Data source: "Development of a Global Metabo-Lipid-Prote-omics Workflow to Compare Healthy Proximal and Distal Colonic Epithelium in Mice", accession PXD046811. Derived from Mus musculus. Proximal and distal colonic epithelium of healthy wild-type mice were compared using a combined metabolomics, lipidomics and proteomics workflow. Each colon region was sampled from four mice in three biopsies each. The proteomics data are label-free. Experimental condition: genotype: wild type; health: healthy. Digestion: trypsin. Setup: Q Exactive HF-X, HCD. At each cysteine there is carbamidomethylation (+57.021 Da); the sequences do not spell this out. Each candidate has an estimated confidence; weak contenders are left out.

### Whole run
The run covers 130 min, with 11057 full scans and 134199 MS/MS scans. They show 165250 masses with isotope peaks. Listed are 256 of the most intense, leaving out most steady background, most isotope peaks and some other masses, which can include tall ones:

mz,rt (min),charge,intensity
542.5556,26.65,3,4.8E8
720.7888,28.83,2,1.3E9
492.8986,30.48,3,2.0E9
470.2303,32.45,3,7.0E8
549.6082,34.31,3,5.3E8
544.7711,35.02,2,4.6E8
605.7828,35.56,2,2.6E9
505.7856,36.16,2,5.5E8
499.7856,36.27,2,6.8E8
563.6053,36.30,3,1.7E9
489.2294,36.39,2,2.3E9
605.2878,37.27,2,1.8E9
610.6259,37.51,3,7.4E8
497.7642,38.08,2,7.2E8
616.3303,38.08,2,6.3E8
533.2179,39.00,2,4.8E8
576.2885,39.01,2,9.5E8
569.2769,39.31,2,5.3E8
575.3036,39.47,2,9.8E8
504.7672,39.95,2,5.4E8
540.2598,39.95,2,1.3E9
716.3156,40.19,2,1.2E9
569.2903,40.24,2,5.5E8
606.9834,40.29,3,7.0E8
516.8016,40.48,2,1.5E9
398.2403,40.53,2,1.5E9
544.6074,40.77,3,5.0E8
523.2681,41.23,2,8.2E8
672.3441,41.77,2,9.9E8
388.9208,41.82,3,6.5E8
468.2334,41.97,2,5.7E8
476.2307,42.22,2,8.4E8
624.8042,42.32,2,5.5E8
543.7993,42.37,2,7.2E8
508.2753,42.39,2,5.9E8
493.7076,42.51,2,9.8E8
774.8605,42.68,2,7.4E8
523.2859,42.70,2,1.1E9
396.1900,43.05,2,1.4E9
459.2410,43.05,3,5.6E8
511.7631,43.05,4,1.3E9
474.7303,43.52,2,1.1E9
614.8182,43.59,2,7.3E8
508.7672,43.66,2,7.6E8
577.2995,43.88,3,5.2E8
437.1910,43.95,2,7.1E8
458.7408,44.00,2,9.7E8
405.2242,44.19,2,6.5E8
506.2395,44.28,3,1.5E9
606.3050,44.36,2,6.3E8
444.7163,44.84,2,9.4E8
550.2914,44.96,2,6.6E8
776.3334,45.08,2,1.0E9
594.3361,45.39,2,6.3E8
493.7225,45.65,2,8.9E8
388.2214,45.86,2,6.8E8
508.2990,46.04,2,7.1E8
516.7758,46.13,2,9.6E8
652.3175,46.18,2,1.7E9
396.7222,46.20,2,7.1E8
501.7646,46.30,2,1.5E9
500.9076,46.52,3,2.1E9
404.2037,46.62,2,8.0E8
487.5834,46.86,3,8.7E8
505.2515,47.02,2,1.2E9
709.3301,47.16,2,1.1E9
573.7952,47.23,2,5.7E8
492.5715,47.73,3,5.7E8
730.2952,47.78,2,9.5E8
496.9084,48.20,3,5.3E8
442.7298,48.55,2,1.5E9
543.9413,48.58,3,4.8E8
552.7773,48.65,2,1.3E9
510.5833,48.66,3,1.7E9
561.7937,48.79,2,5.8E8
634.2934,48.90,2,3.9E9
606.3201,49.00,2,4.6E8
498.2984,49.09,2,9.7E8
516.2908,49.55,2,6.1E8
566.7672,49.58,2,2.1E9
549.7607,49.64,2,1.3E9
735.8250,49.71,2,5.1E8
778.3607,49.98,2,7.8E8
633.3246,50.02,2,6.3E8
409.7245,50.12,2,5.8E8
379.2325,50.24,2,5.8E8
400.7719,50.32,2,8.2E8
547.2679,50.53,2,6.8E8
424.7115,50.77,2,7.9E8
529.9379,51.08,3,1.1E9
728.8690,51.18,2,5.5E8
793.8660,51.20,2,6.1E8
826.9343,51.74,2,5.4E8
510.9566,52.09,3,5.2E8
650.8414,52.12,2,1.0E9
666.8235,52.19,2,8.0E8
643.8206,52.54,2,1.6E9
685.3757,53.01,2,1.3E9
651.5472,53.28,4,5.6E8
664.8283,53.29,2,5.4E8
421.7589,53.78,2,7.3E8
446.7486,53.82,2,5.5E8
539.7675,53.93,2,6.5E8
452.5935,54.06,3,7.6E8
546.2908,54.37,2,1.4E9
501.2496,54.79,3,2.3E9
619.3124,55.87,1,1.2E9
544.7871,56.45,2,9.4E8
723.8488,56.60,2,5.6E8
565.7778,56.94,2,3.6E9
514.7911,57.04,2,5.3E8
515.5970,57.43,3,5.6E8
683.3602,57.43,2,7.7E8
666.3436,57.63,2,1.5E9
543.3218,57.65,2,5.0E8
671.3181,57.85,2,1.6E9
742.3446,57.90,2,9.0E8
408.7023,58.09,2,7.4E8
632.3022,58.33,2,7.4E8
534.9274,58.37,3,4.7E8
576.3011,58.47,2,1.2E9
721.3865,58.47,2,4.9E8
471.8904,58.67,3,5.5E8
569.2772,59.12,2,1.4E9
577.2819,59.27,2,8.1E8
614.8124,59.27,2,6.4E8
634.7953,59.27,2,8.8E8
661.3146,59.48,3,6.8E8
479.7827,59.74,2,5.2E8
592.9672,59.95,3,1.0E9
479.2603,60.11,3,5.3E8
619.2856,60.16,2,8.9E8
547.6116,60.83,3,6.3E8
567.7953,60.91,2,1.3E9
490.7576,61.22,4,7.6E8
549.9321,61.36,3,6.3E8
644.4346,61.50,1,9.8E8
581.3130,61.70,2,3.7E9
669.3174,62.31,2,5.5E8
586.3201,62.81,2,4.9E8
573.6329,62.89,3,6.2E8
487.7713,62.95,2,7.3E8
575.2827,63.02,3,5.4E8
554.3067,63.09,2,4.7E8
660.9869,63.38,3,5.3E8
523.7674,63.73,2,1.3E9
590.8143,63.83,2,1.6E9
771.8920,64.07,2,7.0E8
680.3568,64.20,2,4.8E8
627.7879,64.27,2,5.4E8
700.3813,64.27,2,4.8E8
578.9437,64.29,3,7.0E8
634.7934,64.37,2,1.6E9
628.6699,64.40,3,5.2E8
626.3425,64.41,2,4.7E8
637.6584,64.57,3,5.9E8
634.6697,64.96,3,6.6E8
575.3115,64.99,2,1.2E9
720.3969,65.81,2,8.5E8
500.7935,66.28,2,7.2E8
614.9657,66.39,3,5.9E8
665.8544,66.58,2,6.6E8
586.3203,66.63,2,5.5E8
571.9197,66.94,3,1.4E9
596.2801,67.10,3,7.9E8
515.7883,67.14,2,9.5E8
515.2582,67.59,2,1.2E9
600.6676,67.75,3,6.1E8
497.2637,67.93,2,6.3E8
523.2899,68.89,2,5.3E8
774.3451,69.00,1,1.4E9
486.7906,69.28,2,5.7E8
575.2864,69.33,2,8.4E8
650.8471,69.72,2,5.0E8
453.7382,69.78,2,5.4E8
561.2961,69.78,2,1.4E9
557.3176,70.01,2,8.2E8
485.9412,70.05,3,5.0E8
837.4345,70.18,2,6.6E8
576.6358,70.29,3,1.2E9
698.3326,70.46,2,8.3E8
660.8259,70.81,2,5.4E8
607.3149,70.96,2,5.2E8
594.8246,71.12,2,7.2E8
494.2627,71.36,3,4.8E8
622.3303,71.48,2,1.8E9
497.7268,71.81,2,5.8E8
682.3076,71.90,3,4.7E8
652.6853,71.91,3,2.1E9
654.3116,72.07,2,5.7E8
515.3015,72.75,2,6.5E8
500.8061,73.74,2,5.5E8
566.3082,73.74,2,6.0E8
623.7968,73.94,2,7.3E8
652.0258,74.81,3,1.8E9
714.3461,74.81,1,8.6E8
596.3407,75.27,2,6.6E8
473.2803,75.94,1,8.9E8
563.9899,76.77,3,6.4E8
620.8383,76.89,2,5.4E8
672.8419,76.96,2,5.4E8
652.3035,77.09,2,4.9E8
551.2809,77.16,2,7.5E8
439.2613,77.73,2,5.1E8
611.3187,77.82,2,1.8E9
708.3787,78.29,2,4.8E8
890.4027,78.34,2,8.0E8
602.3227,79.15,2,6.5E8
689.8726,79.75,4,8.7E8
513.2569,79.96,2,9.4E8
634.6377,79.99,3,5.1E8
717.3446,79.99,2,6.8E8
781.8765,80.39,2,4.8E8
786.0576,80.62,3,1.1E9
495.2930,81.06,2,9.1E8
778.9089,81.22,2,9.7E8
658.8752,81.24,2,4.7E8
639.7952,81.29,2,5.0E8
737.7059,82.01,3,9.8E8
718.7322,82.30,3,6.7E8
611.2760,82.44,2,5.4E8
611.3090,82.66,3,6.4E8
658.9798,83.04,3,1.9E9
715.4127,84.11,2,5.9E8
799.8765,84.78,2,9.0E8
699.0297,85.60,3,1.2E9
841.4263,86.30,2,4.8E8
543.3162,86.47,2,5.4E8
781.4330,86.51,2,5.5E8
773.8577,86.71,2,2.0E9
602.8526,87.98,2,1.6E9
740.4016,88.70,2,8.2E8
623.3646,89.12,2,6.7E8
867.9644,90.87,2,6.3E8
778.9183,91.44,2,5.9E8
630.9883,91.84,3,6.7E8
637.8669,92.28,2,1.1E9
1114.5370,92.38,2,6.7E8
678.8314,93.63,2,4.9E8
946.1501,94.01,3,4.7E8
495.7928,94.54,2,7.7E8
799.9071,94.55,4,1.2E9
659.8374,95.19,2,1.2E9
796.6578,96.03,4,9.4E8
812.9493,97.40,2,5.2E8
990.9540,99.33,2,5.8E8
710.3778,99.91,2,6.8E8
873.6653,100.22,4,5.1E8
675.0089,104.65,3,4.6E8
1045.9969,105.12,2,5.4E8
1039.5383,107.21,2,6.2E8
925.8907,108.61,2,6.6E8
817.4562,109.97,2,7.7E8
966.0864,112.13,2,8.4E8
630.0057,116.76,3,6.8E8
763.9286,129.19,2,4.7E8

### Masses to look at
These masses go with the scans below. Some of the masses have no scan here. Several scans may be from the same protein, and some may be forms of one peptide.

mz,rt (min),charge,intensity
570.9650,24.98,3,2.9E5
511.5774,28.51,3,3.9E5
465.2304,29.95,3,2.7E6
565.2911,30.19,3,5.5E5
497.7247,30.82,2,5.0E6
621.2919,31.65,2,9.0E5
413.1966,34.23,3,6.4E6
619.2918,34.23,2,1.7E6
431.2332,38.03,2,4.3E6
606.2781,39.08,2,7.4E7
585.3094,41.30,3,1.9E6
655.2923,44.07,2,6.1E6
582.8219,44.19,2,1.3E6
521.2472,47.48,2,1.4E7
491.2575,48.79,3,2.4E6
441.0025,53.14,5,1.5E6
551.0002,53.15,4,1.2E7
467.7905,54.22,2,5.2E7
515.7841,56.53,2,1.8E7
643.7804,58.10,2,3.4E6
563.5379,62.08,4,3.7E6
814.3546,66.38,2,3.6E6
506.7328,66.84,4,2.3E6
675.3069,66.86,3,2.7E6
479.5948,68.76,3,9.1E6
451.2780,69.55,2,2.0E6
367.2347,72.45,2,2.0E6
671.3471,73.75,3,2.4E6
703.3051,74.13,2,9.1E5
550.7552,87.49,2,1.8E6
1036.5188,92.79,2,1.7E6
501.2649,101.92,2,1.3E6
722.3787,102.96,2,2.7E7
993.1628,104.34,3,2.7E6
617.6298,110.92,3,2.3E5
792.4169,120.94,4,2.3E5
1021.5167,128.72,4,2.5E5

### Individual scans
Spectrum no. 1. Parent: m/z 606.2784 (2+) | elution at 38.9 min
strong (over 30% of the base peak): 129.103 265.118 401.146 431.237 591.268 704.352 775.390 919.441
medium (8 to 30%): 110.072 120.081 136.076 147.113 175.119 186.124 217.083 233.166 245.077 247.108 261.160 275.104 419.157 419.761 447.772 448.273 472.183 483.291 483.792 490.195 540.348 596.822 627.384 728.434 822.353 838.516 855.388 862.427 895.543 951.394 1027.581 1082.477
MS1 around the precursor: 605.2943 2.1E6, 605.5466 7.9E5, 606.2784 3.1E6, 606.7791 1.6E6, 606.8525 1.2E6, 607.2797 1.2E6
Sequence: EYGSAICGAQR
Assignment confidence: very strong, 99%
Interpreted peaks: 175.12 (y1); 431.24 (y4); 591.27 (y5); 704.35 (y6); 775.39 (y7); 862.43 (y8); 919.44 (y9); 275.10 (b2-18); 419.16 (b4-18); 490.20 (b5-18); 265.12 (a2); 136.08 (imm. Y)

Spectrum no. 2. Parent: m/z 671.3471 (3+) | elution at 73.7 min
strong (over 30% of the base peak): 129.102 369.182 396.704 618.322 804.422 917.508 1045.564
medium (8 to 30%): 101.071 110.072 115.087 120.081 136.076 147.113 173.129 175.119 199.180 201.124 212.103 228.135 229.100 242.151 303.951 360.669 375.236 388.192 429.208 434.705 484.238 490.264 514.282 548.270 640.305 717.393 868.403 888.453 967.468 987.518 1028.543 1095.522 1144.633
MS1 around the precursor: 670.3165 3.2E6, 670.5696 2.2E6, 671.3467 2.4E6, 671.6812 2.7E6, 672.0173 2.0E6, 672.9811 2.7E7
Sequence: GNKEPNPMVQLSVQDVTR
Assignment confidence: very strong, 99%
Interpreted peaks: 175.12 (y1); 375.24 (y3); 490.26 (y4); 618.32 (y5); 717.39 (y6); 804.42 (y7); 917.51 (y8); 1045.56 (y9); 1144.63 (y10); 429.21 (b4); 640.31 (b6); 369.18 (b7^2); 868.40 (b8); 434.71 (b8^2); 967.47 (b9); 484.24 (b9^2); 1095.52 (b10); 548.27 (b10^2); 1028.54 (y9-17); 514.28 (y9-18^2); 360.67 (b7-17^2); 173.13 (LS-28 internal); 201.12 (LS internal); 212.10 (PN internal); 228.14 (VQ internal); 229.10 (PM internal); 242.15 (QL internal); 101.07 (imm. Q)

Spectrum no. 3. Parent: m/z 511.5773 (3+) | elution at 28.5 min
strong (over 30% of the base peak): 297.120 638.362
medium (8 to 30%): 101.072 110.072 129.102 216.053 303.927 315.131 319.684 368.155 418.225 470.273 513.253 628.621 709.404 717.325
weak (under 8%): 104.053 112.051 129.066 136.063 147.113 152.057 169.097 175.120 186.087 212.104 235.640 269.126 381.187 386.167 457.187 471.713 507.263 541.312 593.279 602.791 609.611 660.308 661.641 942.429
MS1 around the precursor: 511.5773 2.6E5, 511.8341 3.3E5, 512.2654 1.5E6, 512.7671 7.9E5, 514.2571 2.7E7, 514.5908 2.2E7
Sequence: VNDSERNPNLSCK
Assignment confidence: strong, 90%
Interpreted peaks: 147.11 (y1); 507.26 (y4); 602.79 (y10^2); 660.31 (y11^2); 717.33 (y12^2); 129.10 (y1-18)
Looks chimeric with: EGQAPAPPTR (2+), giving 175.12 (y1); 315.13 (b3); 386.17 (b4); 470.27 (y4); 541.31 (y5); 638.36 (y6); 709.40 (y7)

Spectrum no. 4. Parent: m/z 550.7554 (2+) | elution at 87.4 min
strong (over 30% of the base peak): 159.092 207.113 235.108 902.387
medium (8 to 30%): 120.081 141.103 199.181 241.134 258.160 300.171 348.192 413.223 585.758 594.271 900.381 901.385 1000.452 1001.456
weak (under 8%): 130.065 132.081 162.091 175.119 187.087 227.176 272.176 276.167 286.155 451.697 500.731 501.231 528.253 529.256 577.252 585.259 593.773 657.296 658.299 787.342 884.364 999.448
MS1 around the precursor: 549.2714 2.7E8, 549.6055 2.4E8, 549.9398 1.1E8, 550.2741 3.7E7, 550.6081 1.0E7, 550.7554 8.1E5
Sequence: CSVGFPFMR
Assignment confidence: weak, 60%
Other possibilities: anything else (weak, 40%)
Interpreted peaks: 175.12 (y1); 120.08 (imm. F)
Looks chimeric with: SFLIWVNEEDHTR (3+), giving 235.11 (b2); 276.17 (y2); 348.19 (b3); 413.22 (y3); 528.25 (y4); 657.30 (y5); 900.38 (y7); 999.45 (y8)

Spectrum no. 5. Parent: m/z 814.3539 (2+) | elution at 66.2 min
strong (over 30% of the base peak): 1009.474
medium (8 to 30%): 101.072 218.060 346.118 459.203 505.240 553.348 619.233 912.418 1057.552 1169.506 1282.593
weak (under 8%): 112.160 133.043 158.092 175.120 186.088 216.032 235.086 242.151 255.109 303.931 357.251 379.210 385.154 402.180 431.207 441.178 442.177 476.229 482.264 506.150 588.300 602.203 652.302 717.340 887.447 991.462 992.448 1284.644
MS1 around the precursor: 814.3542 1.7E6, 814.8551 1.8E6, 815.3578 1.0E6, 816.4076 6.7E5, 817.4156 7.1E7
Sequence: GCQLCPPYGSEGFR
Assignment confidence: very strong, 99%
Interpreted peaks: 175.12 (y1); 379.21 (y3); 652.30 (y6); 912.42 (y8); 1009.47 (y9); 505.24 (y9^2); 1169.51 (y10); 1282.59 (y11); 218.06 (b2); 346.12 (b3); 459.20 (b4); 619.23 (b5); 158.09 (y1-17); 991.46 (y9-18); 992.45 (y9-17); 442.18 (b4-17); 602.20 (b5-17); 431.21 (a4); 242.15 (QL internal); 402.18 (CQL internal); 101.07 (imm. Q); 133.04 (imm. C(cam))

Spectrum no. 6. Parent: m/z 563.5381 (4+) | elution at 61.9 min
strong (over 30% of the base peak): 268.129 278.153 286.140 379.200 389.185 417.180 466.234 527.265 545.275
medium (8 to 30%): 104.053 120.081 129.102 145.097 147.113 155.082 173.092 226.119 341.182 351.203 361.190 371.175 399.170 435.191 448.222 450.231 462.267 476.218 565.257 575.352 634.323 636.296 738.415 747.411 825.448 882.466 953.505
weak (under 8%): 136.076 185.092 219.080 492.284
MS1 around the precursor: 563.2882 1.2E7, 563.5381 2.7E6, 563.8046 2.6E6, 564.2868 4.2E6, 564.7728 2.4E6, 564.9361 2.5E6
Sequence: FCQLHSSGARPPAPAMPGLTR
Assignment confidence: weak, 45%
Other possibilities: anything else (weak, 55%)
Interpreted peaks: 104.05 (imm. M); 120.08 (imm. F)
Looks chimeric with: ATAGSYISSLR (2+), giving 173.09 (b2); 462.27 (y4); 575.35 (y5); 738.42 (y6); 825.45 (y7); 882.47 (y8); 953.51 (y9)

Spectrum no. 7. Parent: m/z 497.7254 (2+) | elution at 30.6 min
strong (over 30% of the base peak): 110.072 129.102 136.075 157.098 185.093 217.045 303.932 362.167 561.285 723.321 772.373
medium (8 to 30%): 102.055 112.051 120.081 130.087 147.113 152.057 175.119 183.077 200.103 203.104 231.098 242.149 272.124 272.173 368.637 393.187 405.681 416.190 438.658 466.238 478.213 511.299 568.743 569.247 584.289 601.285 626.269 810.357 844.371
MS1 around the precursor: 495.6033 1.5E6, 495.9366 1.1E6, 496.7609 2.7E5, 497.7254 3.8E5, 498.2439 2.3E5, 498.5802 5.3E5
Sequence: SPSPCAYGR
Assignment confidence: very strong, 99%
Interpreted peaks: 175.12 (y1); 466.24 (y4); 626.27 (y5); 723.32 (y6); 362.17 (y6^2); 810.36 (y7); 405.68 (y7^2); 185.09 (b2); 272.12 (b3); 157.10 (a2); 136.08 (imm. Y)

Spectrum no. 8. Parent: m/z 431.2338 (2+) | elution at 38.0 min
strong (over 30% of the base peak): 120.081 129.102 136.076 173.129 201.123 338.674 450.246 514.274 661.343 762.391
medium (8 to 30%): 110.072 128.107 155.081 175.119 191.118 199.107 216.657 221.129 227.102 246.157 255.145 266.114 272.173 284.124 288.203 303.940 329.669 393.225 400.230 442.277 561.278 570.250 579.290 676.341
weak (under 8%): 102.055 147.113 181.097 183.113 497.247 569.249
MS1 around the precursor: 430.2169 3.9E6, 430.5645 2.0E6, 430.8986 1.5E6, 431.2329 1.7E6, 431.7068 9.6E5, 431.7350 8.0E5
Sequence: VTFNQPR
Assignment confidence: very strong, 99%
Interpreted peaks: 175.12 (y1); 272.17 (y2); 400.23 (y3); 514.27 (y4); 661.34 (y5); 762.39 (y6); 201.12 (b2); 255.15 (y2-17); 497.25 (y4-17); 183.11 (b2-18); 173.13 (a2); 120.08 (imm. F)
Looks chimeric with: EGPEGFAR (2+), giving 246.16 (y2); 284.12 (b3); 393.23 (y3); 450.25 (y4); 579.29 (y5); 676.34 (y6)

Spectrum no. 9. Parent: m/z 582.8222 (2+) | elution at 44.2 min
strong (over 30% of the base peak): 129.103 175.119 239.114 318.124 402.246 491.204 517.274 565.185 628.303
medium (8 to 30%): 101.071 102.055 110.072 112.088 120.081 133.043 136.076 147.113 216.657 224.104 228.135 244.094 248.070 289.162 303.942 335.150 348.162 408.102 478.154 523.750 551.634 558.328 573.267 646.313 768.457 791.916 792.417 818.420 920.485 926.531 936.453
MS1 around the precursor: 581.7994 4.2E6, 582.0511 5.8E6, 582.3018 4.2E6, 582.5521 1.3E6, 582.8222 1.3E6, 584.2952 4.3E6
Sequence: THSAPLPNISK
Assignment confidence: very strong, 99%
Interpreted peaks: 147.11 (y1); 558.33 (y5); 768.46 (y7); 926.53 (y9); 239.11 (b2); 818.42 (b8); 129.10 (y1-18); 110.07 (imm. H)

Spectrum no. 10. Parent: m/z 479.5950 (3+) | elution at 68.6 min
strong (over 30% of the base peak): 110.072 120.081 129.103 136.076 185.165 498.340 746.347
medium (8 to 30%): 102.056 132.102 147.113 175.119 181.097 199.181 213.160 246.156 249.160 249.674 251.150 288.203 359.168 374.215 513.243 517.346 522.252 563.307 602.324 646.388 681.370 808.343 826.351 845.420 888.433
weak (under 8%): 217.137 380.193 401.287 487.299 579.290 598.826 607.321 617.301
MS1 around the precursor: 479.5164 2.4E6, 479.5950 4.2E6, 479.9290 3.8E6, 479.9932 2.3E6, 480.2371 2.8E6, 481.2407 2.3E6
Sequence: VLHDGGCSLPILR
Assignment confidence: very strong, 99%
Interpreted peaks: 175.12 (y1); 288.20 (y2); 401.29 (y3); 498.34 (y4); 249.67 (y4^2); 213.16 (b2); 579.29 (b6); 826.35 (b8); 808.34 (b8-18); 185.17 (a2); 110.07 (imm. H)

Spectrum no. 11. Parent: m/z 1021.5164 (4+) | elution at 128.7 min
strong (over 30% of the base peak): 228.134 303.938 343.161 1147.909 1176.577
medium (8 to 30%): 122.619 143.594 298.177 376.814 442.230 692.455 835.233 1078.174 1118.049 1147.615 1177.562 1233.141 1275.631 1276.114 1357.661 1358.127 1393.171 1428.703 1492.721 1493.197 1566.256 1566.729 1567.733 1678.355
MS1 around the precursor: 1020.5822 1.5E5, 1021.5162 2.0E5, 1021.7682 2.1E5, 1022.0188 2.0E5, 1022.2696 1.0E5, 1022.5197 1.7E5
Sequence: VQDVISPIVFEAAYSLDEHVMGEEDRELPDLTPVLR at M+1
Assignment confidence: very weak, 35%
Other possibilities: anything else (moderate, 65%)
Interpreted peaks: 1118.05 (y19^2); 1275.63 (y22^2); 1492.72 (y26^2); 1566.26 (y27^2); 1176.58 (y31^3); 228.13 (b2); 343.16 (b3); 442.23 (b4); 298.18 (ISP internal)

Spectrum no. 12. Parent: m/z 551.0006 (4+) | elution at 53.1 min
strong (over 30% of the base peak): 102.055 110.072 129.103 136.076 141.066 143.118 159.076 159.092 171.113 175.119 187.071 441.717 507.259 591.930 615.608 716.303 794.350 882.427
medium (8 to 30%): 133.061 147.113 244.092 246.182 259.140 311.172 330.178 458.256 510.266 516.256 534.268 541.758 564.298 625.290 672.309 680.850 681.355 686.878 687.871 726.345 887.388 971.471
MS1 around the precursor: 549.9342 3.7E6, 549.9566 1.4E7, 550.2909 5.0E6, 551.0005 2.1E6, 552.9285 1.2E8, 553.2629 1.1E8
Sequence: GEGLAWGVHDCHPCAEHLR
Assignment confidence: strong, 90%
Interpreted peaks: 175.12 (y1); 882.43 (y7); 441.72 (y7^2); 716.30 (y11^2); 794.35 (y13^2); 887.39 (y14^2); 591.93 (y14^3); 615.61 (y15^3); 672.31 (y17^3); 187.07 (b2); 244.09 (b3); 159.08 (a2); 143.12 (GL-28 internal); 171.11 (GL internal); 102.06 (imm. E); 110.07 (imm. H); 159.09 (imm. W)

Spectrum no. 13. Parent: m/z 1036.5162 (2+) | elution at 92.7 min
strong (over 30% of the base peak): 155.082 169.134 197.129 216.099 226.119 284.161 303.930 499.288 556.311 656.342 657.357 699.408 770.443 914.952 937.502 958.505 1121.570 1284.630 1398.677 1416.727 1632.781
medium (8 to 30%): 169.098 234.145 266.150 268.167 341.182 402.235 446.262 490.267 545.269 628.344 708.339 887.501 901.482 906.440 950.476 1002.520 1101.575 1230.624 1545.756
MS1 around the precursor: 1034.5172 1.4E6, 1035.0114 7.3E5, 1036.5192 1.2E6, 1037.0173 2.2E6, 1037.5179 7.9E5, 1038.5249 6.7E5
Sequence: ATAPVSFNYYGMITGPPASK
Assignment confidence: very strong, 99%
Interpreted peaks: 234.15 (y2); 402.24 (y4); 499.29 (y5); 556.31 (y6); 657.36 (y7); 770.44 (y8); 901.48 (y9); 958.51 (y10); 1121.57 (y11); 1284.63 (y12); 1398.68 (y13); 1545.76 (y14); 1632.78 (y15); 914.95 (y17^2); 950.48 (y18^2); 341.18 (b4); 906.44 (y17-17^2); 155.08 (b2-18); 226.12 (b3-18); 656.34 (b7-18); 169.10 (AP internal); 169.13 (PV-28 internal); 197.13 (PV internal); 266.15 (PPA internal); 268.17 (APV internal); 284.16 (PVS internal); 545.27 (PVSFN internal); 708.34 (PVSFNY internal)
Looks chimeric with: SQVGGQVSVEVDSTPGVDLAK (2+), giving 216.10 (b2); 446.26 (y4); 699.41 (y7); 1101.58 (y11); 1230.62 (y12); 1416.73 (y14)

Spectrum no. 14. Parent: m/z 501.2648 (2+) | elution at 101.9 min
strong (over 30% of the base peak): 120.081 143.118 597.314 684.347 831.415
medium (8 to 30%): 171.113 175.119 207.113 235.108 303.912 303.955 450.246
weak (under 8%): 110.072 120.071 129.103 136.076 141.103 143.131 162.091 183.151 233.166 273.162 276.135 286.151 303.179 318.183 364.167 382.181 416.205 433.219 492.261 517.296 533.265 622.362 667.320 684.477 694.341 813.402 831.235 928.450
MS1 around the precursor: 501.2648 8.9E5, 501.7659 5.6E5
Sequence: GIFSFFQR
Assignment confidence: very strong, 99%
Interpreted peaks: 175.12 (y1); 303.18 (y2); 450.25 (y3); 597.31 (y4); 684.35 (y5); 831.42 (y6); 171.11 (b2); 318.18 (b3); 286.15 (y2-17); 433.22 (y3-17); 667.32 (y5-17); 813.40 (y6-18); 143.12 (a2); 492.26 (precursor-18^2); 207.11 (FS-28 internal); 235.11 (FS internal); 276.14 (FQ internal); 120.08 (imm. F)

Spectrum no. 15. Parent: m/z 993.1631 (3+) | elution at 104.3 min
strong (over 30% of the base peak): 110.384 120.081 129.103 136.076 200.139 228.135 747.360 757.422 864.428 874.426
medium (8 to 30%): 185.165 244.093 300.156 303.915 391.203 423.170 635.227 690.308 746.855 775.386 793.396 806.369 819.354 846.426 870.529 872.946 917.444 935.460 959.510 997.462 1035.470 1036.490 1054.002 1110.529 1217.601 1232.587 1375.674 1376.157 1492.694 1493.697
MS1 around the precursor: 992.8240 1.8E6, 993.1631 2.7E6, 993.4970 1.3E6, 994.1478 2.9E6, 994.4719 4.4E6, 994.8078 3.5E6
Sequence: NIYYEADHILPHGFCYLIPSNLQAK at M+1
Assignment confidence: strong, 90%
Interpreted peaks: 757.42 (y7); 872.95 (y15^2); 228.14 (b2); 391.20 (b3); 1232.59 (b10); 997.46 (b16^2); 1054.00 (b17^2); 1110.53 (b18^2); 129.10 (y1-18); 864.43 (y15-17^2); 200.14 (a2); 120.08 (imm. F); 136.08 (imm. Y)

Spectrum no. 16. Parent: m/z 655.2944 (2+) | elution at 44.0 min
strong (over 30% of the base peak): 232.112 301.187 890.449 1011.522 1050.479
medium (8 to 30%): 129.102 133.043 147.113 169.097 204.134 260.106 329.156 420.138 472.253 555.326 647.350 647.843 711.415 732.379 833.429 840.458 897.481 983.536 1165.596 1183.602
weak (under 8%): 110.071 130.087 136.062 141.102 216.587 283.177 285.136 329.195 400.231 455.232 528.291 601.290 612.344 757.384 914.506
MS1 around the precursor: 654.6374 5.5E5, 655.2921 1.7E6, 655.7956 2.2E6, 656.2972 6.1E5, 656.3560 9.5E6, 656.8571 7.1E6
Sequence: CVCGTGFQAGPR
Assignment confidence: very strong, 99%
Interpreted peaks: 329.20 (y3); 400.23 (y4); 528.29 (y5); 732.38 (y7); 833.43 (y8); 890.45 (y9); 1050.48 (y10); 260.11 (b2); 420.14 (b3); 133.04 (a1); 232.11 (a2)

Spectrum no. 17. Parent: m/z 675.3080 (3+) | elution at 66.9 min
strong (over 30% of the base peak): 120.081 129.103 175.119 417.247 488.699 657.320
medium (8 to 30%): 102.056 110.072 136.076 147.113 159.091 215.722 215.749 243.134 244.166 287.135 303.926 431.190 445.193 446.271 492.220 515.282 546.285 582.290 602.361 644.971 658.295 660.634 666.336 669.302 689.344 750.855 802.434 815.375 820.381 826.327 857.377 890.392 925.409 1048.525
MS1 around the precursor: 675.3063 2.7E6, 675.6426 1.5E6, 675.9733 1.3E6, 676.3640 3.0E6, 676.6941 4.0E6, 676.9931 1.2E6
Sequence: TCRGDRDDEWMGVSLAR
Assignment confidence: strong, 90%
Interpreted peaks: 175.12 (y1); 446.27 (y4); 602.36 (y6); 1048.53 (y9); 582.29 (y10^2); 431.19 (b7^2); 488.70 (b8^2); 925.41 (b16^2); 669.30 (precursor-18^3); 102.06 (imm. E); 159.09 (imm. W)

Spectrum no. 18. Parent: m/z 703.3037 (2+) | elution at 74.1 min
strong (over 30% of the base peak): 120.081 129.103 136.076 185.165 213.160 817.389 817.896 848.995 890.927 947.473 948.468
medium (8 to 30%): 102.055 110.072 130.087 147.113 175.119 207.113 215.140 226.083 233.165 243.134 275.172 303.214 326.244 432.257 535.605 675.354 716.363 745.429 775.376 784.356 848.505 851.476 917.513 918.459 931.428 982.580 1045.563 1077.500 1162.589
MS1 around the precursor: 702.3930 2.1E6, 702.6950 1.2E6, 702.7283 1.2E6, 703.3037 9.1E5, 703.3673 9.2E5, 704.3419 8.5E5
Sequence: ENEDGWDWVQK
Assignment confidence: strong, 90%
Interpreted peaks: 147.11 (y1); 275.17 (y2); 675.35 (y5); 918.46 (y7); 129.10 (y1-18); 130.09 (y1-17); 226.08 (b2-18); 102.06 (a1)

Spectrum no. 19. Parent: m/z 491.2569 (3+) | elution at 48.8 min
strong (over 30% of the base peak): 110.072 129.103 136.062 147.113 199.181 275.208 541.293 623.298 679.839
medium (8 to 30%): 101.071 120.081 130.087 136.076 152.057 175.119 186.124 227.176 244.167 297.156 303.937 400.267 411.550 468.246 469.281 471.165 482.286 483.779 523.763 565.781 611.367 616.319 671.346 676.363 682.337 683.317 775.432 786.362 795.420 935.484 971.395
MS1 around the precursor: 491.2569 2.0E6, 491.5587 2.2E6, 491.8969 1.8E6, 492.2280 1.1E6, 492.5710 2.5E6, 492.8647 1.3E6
Sequence: ILDW(diox)HVANTDKK
Assignment confidence: strong, 85%
Other possibilities: anything else (very weak, 15%)
Interpreted peaks: 147.11 (y1); 275.21 (y2); 676.36 (y6); 775.43 (y7); 565.78 (y9^2); 623.30 (y10^2); 679.84 (y11^2); 227.18 (b2); 129.10 (y1-18); 130.09 (y1-17); 199.18 (a2); 471.17 (DW(diox)H internal); 110.07 (imm. H)

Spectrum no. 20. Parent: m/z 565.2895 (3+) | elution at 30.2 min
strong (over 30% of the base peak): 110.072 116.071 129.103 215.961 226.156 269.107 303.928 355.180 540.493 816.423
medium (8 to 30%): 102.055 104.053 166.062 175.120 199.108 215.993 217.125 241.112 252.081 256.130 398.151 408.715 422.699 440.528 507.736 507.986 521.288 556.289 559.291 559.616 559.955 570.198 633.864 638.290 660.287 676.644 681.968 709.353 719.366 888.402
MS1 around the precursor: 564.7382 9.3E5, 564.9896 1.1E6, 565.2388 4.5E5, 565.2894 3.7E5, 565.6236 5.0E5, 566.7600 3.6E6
Sequence: (pyro)-QDSNPKPKPSNEITR
Assignment confidence: strong, 90%
Interpreted peaks: 175.12 (y1); 719.37 (y6); 816.42 (y7); 408.72 (y7^2); 521.29 (y9^2); 633.86 (y11^2); 559.29 (precursor-18^3); 559.62 (precursor-17^3); 102.06 (imm. E); 559.96 (precursor-17^3 iso1)

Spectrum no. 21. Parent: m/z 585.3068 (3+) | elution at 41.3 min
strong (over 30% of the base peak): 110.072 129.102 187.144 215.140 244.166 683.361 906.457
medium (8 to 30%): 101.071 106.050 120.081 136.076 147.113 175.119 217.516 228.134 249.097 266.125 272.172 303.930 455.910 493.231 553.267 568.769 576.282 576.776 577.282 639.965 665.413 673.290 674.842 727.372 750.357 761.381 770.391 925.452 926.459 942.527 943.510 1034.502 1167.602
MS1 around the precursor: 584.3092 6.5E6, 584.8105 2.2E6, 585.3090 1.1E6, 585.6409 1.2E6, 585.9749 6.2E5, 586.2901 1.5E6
Sequence: TLSSPTGTETNPPKAPR
Assignment confidence: strong, 90%
Interpreted peaks: 175.12 (y1); 272.17 (y2); 665.41 (y6); 1167.60 (y11); 683.36 (y13^2); 770.39 (y15^2); 215.14 (b2); 674.84 (y13-17^2); 761.38 (y15-18^2); 727.37 (b8-18); 187.14 (a2)

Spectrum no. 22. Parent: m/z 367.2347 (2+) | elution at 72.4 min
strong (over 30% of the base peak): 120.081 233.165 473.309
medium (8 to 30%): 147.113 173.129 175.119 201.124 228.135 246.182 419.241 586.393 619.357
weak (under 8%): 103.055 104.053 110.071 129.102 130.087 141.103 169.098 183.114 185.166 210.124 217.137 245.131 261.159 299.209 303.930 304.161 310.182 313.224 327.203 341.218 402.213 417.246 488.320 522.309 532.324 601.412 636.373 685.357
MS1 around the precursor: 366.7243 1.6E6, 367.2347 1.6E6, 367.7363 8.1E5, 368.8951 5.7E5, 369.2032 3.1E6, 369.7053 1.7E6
Sequence: FLGGLVK
Assignment confidence: weak, 50%
Other possibilities: anything else (weak, 50%)
Interpreted peaks: 147.11 (y1); 246.18 (y2); 473.31 (y5); 586.39 (y6); 261.16 (b2); 129.10 (y1-18); 130.09 (y1-17); 233.17 (a2); 228.14 (LGG internal); 327.20 (GGLV internal); 341.22 (LGGL internal); 120.08 (imm. F)

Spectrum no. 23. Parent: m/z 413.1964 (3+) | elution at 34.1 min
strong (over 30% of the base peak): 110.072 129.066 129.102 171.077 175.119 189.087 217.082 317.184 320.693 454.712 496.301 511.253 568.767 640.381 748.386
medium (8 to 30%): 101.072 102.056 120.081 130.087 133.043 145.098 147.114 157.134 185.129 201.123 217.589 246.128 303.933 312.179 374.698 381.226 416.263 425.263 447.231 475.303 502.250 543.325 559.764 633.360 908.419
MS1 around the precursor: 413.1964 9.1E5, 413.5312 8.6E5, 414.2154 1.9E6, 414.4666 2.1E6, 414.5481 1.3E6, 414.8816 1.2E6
Sequence: TDLCDHALHR
Assignment confidence: very strong, 99%
Interpreted peaks: 175.12 (y1); 312.18 (y2); 425.26 (y3); 496.30 (y4); 633.36 (y5); 317.18 (y5^2); 748.39 (y6); 374.70 (y6^2); 908.42 (y7); 454.71 (y7^2); 511.25 (y8^2); 568.77 (y9^2); 217.08 (b2); 502.25 (y8-18^2); 559.76 (y9-18^2); 189.09 (a2); 157.13 (AL-28 internal); 185.13 (AL internal); 110.07 (imm. H); 133.04 (imm. C(cam))

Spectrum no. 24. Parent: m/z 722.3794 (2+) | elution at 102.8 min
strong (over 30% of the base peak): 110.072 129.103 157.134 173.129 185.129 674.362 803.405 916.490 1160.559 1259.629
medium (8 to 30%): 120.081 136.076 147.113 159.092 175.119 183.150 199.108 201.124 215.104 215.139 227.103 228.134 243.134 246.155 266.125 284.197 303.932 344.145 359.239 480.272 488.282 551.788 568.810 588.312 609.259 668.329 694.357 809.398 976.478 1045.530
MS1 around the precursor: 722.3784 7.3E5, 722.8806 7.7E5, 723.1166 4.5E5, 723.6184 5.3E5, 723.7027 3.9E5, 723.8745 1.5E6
Sequence: ALVDELEWEIAR
Assignment confidence: very strong, 99%
Interpreted peaks: 175.12 (y1); 246.16 (y2); 359.24 (y3); 488.28 (y4); 674.36 (y5); 803.41 (y6); 916.49 (y7); 1045.53 (y8); 1160.56 (y9); 1259.63 (y10); 185.13 (b2); 284.20 (b3); 157.13 (a2); 215.10 (VD internal); 215.14 (EL-28 internal); 243.13 (EL internal); 344.15 (VDE internal); 159.09 (imm. W)

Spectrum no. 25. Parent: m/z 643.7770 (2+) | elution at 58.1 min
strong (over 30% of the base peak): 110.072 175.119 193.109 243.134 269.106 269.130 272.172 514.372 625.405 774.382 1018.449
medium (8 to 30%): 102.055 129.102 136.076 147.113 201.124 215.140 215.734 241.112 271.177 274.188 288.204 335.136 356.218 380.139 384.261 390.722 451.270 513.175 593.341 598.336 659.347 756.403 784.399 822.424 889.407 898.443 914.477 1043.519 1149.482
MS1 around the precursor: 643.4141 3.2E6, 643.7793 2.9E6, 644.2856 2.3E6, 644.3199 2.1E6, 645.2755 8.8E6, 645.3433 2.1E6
Sequence: HMEDPLEMER
Assignment confidence: very strong, 99%
Interpreted peaks: 175.12 (y1); 774.38 (y6); 889.41 (y7); 1018.45 (y8); 1149.48 (y9); 269.11 (b2); 513.18 (b4); 380.14 (b3-18); 241.11 (a2); 102.06 (imm. E); 110.07 (imm. H)
Looks chimeric with: IEEGTYGVVYR (2+), giving 243.13 (b2); 593.34 (y5); 756.40 (y6); 914.48 (y8); 1043.52 (y9)

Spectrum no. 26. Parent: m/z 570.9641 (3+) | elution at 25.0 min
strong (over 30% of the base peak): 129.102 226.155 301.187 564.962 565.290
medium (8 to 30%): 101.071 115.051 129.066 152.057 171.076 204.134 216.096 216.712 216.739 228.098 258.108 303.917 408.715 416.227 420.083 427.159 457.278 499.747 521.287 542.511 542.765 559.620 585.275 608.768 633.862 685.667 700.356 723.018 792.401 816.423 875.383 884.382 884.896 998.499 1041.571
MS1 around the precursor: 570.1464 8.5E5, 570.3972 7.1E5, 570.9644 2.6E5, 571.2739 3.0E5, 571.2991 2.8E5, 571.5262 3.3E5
Compared with scan 20, this peptide measures about 17.02 Da heavier. Shared peaks include that scan's y7, y7^2, y9^2 and y11^2.
Sequence: QDSNPKPKPSNEITR
Assignment confidence: weak, 60%
Other possibilities: anything else (weak, 40%)
Interpreted peaks: 816.42 (y7); 408.72 (y7^2); 1041.57 (y9); 521.29 (y9^2); 633.86 (y11^2); 427.16 (b4-18); 101.07 (a1); 216.10 (a2); 564.96 (precursor-18^3); 565.29 (precursor-17^3)

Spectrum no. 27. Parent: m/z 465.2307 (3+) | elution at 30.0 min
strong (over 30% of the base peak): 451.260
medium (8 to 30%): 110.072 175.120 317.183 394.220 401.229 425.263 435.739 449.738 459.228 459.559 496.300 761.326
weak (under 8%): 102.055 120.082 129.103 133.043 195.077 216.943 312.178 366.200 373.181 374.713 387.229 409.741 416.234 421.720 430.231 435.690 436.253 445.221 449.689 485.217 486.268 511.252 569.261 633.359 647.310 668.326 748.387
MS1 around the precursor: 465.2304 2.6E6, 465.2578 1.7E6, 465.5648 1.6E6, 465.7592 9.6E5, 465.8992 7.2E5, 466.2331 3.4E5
Compared with scan 23, the neutral mass is about 156.10 Da heavier. Recurring here: that scan's y1, y2, y3, y4, y5, y5^2, y6 and y8^2. Shifted by that mass: scan 23's b2 to 373.18 (b3 here).
Sequence: RTDLCDHALHR
Assignment confidence: very strong, 99%
Interpreted peaks: 175.12 (y1); 312.18 (y2); 425.26 (y3); 496.30 (y4); 633.36 (y5); 317.18 (y5^2); 748.39 (y6); 511.25 (y8^2); 373.18 (b3); 486.27 (b4); 761.33 (b6); 485.22 (b8^2); 459.23 (precursor-18^3); 459.56 (precursor-17^3); 110.07 (imm. H); 133.04 (imm. C(cam))

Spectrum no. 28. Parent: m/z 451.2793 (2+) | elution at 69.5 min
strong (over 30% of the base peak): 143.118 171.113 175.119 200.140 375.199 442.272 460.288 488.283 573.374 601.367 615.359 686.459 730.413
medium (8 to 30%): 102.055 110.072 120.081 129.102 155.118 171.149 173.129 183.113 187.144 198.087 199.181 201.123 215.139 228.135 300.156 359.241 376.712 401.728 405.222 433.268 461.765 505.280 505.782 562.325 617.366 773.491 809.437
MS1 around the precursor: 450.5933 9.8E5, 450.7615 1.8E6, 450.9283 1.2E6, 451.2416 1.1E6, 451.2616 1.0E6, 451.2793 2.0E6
Sequence: QSLLTAIR
Assignment confidence: very strong, 99%
Interpreted peaks: 175.12 (y1); 359.24 (y3); 460.29 (y4); 573.37 (y5); 686.46 (y6); 773.49 (y7); 442.27 (b4); 198.09 (b2-18)
Looks chimeric with: GLEILAER (2+), giving 171.11 (b2); 300.16 (b3); 375.20 (y3); 488.28 (y4); 601.37 (y5); 730.41 (y6)

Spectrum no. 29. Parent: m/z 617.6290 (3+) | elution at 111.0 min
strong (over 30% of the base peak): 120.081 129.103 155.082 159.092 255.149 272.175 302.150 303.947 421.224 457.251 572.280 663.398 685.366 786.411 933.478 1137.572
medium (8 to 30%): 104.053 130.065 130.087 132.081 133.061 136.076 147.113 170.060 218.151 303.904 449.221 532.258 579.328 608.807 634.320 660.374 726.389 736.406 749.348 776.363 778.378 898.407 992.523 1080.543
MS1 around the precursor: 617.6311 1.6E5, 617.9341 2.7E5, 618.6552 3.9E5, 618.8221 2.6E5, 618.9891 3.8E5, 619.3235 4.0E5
Sequence: WLDMLNNWDKWMAK
Assignment confidence: strong, 90%
Interpreted peaks: 147.11 (y1); 218.15 (y2); 778.38 (y6); 776.36 (y12^2); 129.10 (y1-18); 130.09 (y1-17); 272.18 (a2); 104.05 (imm. M); 159.09 (imm. W)

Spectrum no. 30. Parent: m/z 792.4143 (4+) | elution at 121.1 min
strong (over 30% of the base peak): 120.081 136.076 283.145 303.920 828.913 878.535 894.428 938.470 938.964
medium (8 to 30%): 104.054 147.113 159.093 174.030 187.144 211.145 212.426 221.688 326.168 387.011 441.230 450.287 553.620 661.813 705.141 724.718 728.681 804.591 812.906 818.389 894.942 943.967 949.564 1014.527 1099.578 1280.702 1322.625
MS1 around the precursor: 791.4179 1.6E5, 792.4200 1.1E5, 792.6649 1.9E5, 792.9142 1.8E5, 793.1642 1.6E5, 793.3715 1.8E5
Sequence: DTLKRPDSSVPSSGTAGMVETTAYALLASLK
Assignment confidence: weak, 60%
Other possibilities: anything else (weak, 40%)
Interpreted peaks: 147.11 (y1); 878.54 (y8); 949.56 (y9); 1280.70 (y12); 1099.58 (b10); 828.91 (b17^2); 894.43 (b18^2); 943.97 (b19^2); 441.23 (b4-17); 104.05 (imm. M); 136.08 (imm. Y)

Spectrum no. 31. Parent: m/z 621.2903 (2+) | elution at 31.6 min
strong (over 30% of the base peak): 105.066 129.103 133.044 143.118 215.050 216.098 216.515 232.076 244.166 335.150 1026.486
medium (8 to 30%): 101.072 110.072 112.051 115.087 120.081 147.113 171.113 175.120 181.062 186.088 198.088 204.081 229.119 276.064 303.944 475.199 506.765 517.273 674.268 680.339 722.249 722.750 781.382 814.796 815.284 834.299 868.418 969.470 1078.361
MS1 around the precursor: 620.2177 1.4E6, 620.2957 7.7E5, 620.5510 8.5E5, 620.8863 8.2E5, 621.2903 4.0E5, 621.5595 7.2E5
Sequence: SQGTSTYVQDR
Assignment confidence: very strong, 99%
Interpreted peaks: 175.12 (y1); 517.27 (y4); 680.34 (y5); 781.38 (y6); 868.42 (y7); 969.47 (y8); 1026.49 (y9); 216.10 (b2); 198.09 (b2-18); 101.07 (imm. Q)

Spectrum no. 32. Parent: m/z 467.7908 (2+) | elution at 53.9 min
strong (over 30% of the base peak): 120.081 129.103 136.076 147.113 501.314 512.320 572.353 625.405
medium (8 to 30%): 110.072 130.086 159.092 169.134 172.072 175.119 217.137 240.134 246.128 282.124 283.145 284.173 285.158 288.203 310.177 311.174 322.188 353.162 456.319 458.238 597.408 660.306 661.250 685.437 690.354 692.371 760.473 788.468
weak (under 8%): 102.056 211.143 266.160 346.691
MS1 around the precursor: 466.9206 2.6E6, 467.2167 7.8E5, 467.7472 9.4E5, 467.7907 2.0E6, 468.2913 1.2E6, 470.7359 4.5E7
Sequence: RLIELYK
Assignment confidence: weak, 40%
Other possibilities: anything else (weak, 60%)
Interpreted peaks: 147.11 (y1); 310.18 (y2); 512.32 (b4); 625.41 (b5); 788.47 (b6); 129.10 (y1-18); 130.09 (y1-17); 597.41 (a5); 760.47 (a6); 102.06 (imm. E); 136.08 (imm. Y)

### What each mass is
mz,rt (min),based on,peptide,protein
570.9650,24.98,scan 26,QDSNPKPKPSNEITR (uncertain),"Cobll1, if the peptide is right"
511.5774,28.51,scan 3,VNDSERNPNLSCK,Zftraf1
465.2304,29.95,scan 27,RTDLCDHALHR,Cnpy2
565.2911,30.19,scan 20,(pyro)-QDSNPKPKPSNEITR,Cobll1
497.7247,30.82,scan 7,SPSPCAYGR,Ltbp4
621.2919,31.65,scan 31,SQGTSTYVQDR,Cobll1
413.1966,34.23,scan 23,TDLCDHALHR,Cnpy2
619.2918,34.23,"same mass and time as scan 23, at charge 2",TDLCDHALHR,Cnpy2
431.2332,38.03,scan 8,VTFNQPR,Ltbp4
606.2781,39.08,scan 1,EYGSAICGAQR,Ltbp4
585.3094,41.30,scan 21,TLSSPTGTETNPPKAPR,Cobll1
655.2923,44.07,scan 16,CVCGTGFQAGPR,Ltbp4
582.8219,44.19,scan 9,THSAPLPNISK,Cobll1
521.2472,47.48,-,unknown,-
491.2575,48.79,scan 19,ILDW(diox)HVANTDKK,Taldo1
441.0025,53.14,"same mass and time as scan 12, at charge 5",GEGLAWGVHDCHPCAEHLR,Ltbp4
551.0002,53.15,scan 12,GEGLAWGVHDCHPCAEHLR,Ltbp4
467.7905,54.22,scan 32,RLIELYK (only a guess),"Taldo1, if the peptide is right"
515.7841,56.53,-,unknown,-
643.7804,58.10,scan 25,HMEDPLEMER,Cygb
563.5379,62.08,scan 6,FCQLHSSGARPPAPAMPGLTR (only a guess),"Ltbp4, if the peptide is right"
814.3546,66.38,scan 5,GCQLCPPYGSEGFR,Ltbp4
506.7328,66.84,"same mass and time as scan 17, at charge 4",TCRGDRDDEWMGVSLAR,Itga9
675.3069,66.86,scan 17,TCRGDRDDEWMGVSLAR,Itga9
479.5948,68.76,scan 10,VLHDGGCSLPILR,Ltbp4
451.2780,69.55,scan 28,QSLLTAIR,Cobll1
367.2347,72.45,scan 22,FLGGLVK (uncertain),"Esyt1, if the peptide is right"
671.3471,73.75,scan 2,GNKEPNPMVQLSVQDVTR,Esyt1
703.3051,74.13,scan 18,ENEDGWDWVQK,Itga9
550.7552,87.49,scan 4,CSVGFPFMR (uncertain),"Itga9, if the peptide is right"
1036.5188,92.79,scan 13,ATAPVSFNYYGMITGPPASK,Brox
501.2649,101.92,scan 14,GIFSFFQR,Cobll1
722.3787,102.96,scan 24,ALVDELEWEIAR,Cnpy2
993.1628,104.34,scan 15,NIYYEADHILPHGFCYLIPSNLQAK at M+1,Itga9
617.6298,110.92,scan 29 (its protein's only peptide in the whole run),WLDMLNNWDKWMAK,Tbc1d10a (rests on one peptide)
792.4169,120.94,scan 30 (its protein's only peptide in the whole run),DTLKRPDSSVPSSGTAGMVETTAYALLASLK (uncertain),"C5, if the peptide is right (rests on one peptide)"
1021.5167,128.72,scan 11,VQDVISPIVFEAAYSLDEHVMGEEDRELPDLTPVLR at M+1 (only a guess),"Itga9, if the peptide is right"

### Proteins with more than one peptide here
- Scans 1, 5, 7, 8, 10, 12 and 16: 7 peptides of Latent-transforming growth factor beta-binding protein 4 (Ltbp4, Q8K4G1). These scans cover residues 313-331, 411-423, 442-455, 485-491, 655-666, 802-810 and 1053-1063 of its 1666 residues. Scan 6 may belong here too.
- Scans 9, 14, 20, 21, 28 and 31: 6 peptides of Cordon-bleu protein-like 1 (Cobll1, Q3UMF0). These scans cover residues 283-290, 743-753, 792-806, 894-910, 1005-1015 and 1228-1235 of its 1273 residues. Scan 26 may belong here too.
- Scans 15, 17 and 18: 3 peptides of Integrin alpha-9 (Itga9, B8JK39). These scans cover residues 116-132, 149-173 and 1024-1034 of its 1036 residues. Scans 4 and 11 may belong here too.
- Scans 23, 24 and 27: 3 peptides of Protein canopy homolog 2 (Cnpy2, Q9QXT0). These scans cover residues 33-44 and 167-177 of its 182 residues.